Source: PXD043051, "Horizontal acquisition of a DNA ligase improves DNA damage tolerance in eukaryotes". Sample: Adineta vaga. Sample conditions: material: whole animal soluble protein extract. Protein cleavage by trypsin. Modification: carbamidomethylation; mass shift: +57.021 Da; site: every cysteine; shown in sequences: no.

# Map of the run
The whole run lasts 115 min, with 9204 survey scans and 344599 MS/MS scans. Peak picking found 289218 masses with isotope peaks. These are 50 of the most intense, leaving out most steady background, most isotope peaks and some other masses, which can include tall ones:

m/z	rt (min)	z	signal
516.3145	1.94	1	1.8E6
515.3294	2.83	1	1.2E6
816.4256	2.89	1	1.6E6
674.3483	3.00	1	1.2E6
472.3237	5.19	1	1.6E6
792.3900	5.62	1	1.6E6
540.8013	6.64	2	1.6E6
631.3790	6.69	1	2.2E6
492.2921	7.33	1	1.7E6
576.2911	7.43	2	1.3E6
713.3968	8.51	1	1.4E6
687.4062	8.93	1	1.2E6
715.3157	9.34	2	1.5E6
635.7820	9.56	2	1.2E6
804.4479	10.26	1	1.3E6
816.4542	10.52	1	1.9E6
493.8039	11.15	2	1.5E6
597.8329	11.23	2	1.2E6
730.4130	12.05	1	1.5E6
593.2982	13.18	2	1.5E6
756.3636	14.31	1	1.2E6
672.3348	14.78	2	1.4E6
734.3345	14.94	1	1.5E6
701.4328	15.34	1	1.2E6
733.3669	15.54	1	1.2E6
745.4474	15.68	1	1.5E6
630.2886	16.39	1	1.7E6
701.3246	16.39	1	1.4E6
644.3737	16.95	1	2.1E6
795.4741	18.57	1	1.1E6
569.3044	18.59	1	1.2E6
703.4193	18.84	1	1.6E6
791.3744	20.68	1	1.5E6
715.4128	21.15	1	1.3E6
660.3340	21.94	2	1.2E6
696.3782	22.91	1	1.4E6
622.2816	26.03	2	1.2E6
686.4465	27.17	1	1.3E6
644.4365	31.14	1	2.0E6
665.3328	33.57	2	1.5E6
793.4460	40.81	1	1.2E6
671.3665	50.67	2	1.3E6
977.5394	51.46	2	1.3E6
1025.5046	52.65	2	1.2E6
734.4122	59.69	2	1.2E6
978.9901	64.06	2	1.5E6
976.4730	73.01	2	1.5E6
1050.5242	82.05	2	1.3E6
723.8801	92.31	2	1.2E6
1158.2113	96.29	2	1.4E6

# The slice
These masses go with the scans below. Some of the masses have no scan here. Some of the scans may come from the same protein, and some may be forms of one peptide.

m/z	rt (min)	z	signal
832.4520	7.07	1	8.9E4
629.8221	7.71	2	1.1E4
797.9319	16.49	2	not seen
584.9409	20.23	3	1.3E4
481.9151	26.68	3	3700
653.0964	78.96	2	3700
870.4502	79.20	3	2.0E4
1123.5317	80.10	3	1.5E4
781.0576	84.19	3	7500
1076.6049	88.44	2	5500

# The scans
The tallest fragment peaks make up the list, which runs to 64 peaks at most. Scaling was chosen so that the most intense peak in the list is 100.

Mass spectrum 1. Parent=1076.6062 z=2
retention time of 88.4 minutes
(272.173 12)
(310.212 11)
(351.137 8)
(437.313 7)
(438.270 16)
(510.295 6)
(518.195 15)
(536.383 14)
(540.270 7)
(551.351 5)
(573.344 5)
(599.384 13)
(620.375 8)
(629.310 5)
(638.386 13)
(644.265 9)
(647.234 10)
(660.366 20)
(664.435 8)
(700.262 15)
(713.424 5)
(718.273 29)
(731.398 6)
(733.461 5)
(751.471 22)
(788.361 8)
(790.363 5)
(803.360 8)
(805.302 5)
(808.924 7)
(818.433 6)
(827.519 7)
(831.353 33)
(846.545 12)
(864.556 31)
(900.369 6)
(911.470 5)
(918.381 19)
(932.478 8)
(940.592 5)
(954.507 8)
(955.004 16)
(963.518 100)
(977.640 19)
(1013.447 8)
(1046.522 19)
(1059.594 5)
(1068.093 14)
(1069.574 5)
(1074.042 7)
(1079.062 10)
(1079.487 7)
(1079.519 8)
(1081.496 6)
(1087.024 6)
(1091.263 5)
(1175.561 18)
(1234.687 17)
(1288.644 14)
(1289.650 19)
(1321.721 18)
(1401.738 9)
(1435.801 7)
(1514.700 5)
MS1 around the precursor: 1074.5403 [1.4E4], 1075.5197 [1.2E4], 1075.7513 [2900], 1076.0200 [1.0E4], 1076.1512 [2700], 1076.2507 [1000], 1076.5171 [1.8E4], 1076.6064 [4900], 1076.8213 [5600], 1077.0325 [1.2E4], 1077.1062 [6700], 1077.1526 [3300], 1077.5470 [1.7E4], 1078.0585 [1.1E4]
Annotation: no assignments
Assignment: no peptide assigned

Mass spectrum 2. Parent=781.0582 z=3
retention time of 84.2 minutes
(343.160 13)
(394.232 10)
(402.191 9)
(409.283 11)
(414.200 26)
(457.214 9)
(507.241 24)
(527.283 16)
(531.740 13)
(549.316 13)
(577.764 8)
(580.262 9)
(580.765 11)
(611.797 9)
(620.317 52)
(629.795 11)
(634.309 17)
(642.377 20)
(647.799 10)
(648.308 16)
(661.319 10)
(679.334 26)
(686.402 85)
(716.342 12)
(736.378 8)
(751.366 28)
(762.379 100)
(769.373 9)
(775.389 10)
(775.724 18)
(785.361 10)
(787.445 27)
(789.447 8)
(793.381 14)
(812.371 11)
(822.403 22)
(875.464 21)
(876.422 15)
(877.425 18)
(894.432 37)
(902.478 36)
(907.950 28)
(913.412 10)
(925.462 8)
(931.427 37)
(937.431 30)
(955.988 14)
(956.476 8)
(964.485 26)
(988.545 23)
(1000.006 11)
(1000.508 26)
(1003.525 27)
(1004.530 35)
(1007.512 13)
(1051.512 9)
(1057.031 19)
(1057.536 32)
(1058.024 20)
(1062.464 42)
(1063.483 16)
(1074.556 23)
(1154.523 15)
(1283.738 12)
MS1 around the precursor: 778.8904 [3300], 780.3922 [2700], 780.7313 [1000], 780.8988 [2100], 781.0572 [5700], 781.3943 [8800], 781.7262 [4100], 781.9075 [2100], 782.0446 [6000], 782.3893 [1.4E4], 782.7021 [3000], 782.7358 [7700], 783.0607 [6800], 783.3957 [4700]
Annotation: no assignments
Assignment: none found

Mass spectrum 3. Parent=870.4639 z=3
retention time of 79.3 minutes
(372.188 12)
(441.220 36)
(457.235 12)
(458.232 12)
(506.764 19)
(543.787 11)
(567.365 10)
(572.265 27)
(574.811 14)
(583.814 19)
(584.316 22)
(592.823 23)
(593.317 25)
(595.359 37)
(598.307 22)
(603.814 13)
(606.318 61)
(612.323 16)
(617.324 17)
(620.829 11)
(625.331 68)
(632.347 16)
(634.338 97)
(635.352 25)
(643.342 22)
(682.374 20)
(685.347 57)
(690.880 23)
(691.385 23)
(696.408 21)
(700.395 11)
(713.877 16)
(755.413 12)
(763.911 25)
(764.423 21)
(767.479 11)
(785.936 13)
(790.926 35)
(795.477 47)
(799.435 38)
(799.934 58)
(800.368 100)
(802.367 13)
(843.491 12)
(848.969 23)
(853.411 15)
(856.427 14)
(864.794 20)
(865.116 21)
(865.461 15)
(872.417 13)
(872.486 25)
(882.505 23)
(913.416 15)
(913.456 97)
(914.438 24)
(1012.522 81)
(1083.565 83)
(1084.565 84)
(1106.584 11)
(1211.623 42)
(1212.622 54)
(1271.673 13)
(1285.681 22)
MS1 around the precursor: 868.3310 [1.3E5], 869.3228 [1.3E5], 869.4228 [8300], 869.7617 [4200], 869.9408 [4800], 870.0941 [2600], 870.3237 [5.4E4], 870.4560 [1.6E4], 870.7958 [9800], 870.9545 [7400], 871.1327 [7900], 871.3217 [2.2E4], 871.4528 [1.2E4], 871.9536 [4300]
Annotation: no assignments
Assignment: unknown

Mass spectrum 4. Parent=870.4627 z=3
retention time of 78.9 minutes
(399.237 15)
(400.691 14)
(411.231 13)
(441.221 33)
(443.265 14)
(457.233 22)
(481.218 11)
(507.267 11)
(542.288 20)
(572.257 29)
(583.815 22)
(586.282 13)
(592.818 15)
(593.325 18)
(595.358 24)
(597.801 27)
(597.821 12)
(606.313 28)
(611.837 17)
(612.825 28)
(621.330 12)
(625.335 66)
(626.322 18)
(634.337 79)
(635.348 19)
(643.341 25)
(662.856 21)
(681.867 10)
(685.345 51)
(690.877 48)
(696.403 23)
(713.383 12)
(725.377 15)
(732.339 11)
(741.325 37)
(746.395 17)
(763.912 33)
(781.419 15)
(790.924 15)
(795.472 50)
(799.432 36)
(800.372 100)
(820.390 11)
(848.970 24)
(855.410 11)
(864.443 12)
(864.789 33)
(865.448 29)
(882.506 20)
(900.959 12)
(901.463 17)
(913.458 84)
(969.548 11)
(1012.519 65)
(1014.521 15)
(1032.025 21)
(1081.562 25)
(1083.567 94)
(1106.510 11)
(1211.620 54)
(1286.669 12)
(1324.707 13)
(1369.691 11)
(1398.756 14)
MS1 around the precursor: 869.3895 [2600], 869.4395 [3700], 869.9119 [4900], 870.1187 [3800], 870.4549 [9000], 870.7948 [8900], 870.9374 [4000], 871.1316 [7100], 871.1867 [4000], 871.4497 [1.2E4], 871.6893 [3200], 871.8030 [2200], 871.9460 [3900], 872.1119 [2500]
Annotation: no assignments
Assignment: unidentified

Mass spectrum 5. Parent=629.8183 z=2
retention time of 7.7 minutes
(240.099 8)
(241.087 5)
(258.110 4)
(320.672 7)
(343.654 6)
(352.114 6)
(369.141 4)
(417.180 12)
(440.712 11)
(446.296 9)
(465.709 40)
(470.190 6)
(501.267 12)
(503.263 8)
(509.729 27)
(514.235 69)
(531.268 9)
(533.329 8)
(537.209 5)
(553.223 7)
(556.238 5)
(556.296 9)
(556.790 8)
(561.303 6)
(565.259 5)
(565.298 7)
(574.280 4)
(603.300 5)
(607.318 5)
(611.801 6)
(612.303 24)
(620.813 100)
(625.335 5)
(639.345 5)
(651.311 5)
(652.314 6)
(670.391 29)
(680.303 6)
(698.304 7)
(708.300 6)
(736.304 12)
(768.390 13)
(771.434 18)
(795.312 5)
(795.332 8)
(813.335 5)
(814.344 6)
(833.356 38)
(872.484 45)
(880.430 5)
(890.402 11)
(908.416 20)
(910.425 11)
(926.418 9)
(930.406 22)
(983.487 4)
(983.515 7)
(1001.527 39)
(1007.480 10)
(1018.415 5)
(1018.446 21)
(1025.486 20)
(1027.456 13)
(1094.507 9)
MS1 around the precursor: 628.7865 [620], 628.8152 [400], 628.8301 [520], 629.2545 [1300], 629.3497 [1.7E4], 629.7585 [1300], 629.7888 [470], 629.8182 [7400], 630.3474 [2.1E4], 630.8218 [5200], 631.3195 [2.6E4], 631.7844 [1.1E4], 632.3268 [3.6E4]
Annotation:
446.296: y4
533.329: y5
670.391: y6
771.434: y7
872.484: y8
1001.527: y9
501.267: y9^2
565.298: y10^2
258.110: b2
813.335: b7
926.418: b8
1025.486: b9
983.515: y9-H2O
556.296: y10-H2O^2
556.790: y10-NH3^2
240.099: b2-H2O
369.141: b3-H2O
470.190: b4-H2O
708.300: b6-H2O
795.332: b7-H2O
908.416: b8-H2O
1007.480: b9-H2O
1094.507: b10-H2O
620.813: p-H2O^2
Assignment: EQETTHSLVSK
Reliability: 99%
Source protein: LIM zinc-binding domain-containing protein (OKA104_LOCUS110, A0A813NJT8, Adineta steineri)

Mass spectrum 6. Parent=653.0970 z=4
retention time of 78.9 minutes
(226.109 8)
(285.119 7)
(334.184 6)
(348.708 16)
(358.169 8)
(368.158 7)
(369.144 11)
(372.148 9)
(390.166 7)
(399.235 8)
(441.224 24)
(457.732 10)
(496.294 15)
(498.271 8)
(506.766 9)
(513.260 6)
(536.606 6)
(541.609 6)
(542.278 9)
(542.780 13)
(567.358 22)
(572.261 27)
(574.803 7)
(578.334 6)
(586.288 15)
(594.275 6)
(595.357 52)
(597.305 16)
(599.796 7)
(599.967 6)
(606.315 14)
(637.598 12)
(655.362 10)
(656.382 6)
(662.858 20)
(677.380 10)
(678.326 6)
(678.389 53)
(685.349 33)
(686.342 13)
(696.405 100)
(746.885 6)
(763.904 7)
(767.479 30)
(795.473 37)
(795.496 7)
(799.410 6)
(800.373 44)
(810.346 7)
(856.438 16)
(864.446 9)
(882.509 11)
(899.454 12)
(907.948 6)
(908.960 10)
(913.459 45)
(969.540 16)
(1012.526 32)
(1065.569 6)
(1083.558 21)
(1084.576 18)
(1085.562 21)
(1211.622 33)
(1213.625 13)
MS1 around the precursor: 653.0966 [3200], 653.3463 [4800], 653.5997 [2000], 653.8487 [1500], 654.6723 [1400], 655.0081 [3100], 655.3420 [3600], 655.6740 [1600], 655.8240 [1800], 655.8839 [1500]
Annotation: no assignments
Assignment: unassigned

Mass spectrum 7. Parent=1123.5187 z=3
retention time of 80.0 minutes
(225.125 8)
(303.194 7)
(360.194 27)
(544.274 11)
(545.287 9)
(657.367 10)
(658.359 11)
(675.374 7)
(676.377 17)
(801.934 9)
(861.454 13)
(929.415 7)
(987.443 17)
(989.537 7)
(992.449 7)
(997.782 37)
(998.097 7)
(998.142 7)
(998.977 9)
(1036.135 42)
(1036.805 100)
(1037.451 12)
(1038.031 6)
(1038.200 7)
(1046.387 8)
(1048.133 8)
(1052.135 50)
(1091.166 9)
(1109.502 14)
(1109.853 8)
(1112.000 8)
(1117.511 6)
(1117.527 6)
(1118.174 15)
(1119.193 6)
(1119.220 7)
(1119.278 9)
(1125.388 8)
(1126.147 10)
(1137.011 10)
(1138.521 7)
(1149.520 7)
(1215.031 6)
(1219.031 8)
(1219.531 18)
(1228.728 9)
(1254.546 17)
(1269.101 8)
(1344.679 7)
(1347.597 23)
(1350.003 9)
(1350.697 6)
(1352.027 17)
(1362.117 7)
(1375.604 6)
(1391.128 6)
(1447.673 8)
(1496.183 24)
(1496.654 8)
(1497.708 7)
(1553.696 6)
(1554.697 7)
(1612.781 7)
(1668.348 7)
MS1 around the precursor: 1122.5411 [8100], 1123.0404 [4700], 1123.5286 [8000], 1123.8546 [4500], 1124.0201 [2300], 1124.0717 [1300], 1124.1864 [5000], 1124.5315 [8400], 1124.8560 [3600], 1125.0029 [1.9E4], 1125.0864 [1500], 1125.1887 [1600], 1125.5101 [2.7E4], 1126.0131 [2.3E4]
Annotation:
1219.031: y21^2
1254.546: y22^2
1347.597: y23^2
1447.673: y25^2
1496.183: y26^2
675.374: b6
861.454: b7
1554.697: b13
1391.128: b23^2
360.194: b3-H2O
544.274: b5-H2O
657.367: b6-H2O
1138.521: b19-H2O^2
1553.696: b27-NH3^2
1117.511: p-H2O^3
1219.531: y21^2 13C
Assignment: ITYPSLWANTCCSHPLYNDIEMNGVEGVK
Reliability: 90%
Source protein: isopentenyl-diphosphate Delta-isomerase (EDS130_LOCUS8745, A0A815A9J1, Adineta ricciae)

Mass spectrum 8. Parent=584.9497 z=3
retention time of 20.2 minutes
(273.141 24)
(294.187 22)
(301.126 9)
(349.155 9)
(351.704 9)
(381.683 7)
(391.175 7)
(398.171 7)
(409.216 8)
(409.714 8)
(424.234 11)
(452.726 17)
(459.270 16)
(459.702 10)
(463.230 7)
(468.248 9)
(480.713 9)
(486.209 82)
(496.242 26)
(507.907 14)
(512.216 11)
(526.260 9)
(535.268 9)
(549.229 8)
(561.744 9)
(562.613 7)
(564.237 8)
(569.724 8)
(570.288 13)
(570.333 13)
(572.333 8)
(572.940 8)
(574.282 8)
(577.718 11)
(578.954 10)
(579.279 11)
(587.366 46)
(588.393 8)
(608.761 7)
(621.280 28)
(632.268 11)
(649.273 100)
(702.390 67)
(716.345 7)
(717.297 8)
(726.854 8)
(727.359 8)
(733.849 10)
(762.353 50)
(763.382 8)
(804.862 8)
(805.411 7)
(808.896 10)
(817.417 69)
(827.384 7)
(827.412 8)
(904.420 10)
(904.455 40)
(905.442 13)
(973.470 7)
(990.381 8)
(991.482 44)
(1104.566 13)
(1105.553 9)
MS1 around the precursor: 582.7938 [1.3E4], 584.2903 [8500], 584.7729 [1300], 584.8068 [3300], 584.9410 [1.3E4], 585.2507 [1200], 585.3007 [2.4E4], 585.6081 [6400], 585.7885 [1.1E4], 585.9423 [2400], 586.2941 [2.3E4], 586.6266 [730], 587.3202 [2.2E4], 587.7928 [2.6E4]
Annotation:
587.366: y5
294.187: y5^2
702.390: y6
351.704: y6^2
817.417: y7
409.216: y7^2
904.455: y8
452.726: y8^2
991.482: y9
496.242: y9^2
1104.566: y10
512.216: b4
649.273: b5
762.353: b6
381.683: b6^2
570.333: y5-NH3
973.470: y9-H2O
459.702: b8-H2O^2
717.297: b13-NH3^2
621.280: a5
578.954: p-H2O^3
579.279: p-NH3^3
486.209: internal-YNAH
409.714: y7^2 13C
Assignment: YYNAHLSSDDGNIRK
Reliability: 75%

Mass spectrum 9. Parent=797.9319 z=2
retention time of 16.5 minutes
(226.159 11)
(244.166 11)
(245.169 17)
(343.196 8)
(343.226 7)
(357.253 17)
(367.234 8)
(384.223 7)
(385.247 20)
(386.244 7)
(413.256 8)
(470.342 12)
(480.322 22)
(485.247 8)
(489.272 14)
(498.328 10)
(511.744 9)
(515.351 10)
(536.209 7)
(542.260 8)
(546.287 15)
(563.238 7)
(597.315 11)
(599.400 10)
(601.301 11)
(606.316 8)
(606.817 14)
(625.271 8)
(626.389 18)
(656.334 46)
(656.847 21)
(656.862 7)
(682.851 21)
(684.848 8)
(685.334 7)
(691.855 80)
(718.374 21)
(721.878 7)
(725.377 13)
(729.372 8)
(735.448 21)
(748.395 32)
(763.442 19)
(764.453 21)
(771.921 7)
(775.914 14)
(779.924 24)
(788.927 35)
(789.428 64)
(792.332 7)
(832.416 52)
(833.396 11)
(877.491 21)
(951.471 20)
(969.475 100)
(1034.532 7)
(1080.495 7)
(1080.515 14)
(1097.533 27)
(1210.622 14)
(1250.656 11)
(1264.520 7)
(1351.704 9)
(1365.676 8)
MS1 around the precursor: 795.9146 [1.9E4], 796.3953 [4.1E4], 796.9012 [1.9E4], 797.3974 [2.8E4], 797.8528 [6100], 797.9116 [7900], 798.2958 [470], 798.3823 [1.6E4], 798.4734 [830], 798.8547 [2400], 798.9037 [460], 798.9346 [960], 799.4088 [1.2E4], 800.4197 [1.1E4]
Annotation:
244.166: y2
489.272: y5
546.287: y6
718.374: y8
832.416: y9
969.475: y10
485.247: y10^2
1097.533: y11
1210.622: y12
656.334: y13^2
691.855: y14^2
748.395: y15^2
385.247: b4
498.328: b5
626.389: b6
763.442: b7
877.491: b8
597.315: b12^2
1250.656: b13
1351.704: b14
384.223: y4-H2O
951.471: y10-H2O
1080.515: y11-NH3
1365.676: y14-NH3
682.851: y14-H2O^2
367.234: b4-H2O
480.322: b5-H2O
735.448: a7
788.927: p-H2O^2
789.428: p-NH3^2
343.196: internal-TIQ
Assignment: VLATIQHNTAGSGTPK
Reliability: 99%
Source protein: Uncharacterized protein (EDS130_LOCUS22825, A0A813XZ98, Adineta ricciae)

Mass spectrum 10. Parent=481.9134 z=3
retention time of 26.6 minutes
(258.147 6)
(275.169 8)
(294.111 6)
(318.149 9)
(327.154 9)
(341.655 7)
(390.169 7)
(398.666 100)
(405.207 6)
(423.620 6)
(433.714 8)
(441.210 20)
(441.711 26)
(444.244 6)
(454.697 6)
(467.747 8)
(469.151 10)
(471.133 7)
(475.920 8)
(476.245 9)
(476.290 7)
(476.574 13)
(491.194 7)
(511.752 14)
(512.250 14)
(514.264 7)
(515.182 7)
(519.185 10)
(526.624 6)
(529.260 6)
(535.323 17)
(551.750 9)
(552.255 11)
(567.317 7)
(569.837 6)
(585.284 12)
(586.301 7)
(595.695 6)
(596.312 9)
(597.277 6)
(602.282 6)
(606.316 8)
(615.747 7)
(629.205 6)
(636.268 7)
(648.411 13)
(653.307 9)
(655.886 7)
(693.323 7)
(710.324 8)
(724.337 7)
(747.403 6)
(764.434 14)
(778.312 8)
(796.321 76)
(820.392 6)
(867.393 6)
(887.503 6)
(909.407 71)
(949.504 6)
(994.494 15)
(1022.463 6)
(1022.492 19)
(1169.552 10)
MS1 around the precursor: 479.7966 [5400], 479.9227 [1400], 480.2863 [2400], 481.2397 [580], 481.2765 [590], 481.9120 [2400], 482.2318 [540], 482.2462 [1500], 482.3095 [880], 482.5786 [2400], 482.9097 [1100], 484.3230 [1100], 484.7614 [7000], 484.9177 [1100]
Annotation:
275.169: y2
535.323: y4
648.411: y5
552.255: b4
796.321: b6
398.666: b6^2
909.407: b7
1022.492: b8
511.752: b8^2
1169.552: b9
585.284: b9^2
258.147: y2-NH3
405.207: y3-NH3
778.312: b6-H2O
994.494: a8
476.245: p-NH3^3
512.250: b8^2 13C
Assignment: HREEEDILFQK
Reliability: 99%
Source protein: LIM zinc-binding domain-containing protein (OKA104_LOCUS110, A0A813NJT8, Adineta steineri)

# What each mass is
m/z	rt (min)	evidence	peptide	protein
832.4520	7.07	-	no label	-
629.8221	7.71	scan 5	EQETTHSLVSK	LIM zinc-binding domain-containing protein (A0A813NJT8)
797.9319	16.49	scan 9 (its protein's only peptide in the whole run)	VLATIQHNTAGSGTPK	Uncharacterized protein (A0A813XZ98) (rests on one peptide)
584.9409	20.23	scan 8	YYNAHLSSDDGNIRK (uncertain)	-
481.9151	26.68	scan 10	HREEEDILFQK	LIM zinc-binding domain-containing protein (A0A813NJT8)
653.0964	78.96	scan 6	no label	-
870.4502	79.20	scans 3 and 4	no label	-
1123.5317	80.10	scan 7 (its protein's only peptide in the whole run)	ITYPSLWANTCCSHPLYNDIEMNGVEGVK	isopentenyl-diphosphate Delta-isomerase (A0A815A9J1) (rests on one peptide)
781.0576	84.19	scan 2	no label	-
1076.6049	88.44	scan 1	no label	-

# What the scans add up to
- Scans 5 and 10: 2 peptides of LIM zinc-binding domain-containing protein (OKA104_LOCUS110, A0A813NJT8, Adineta steineri). These scans cover residues 202-212 and 293-303 of its 1049 residues.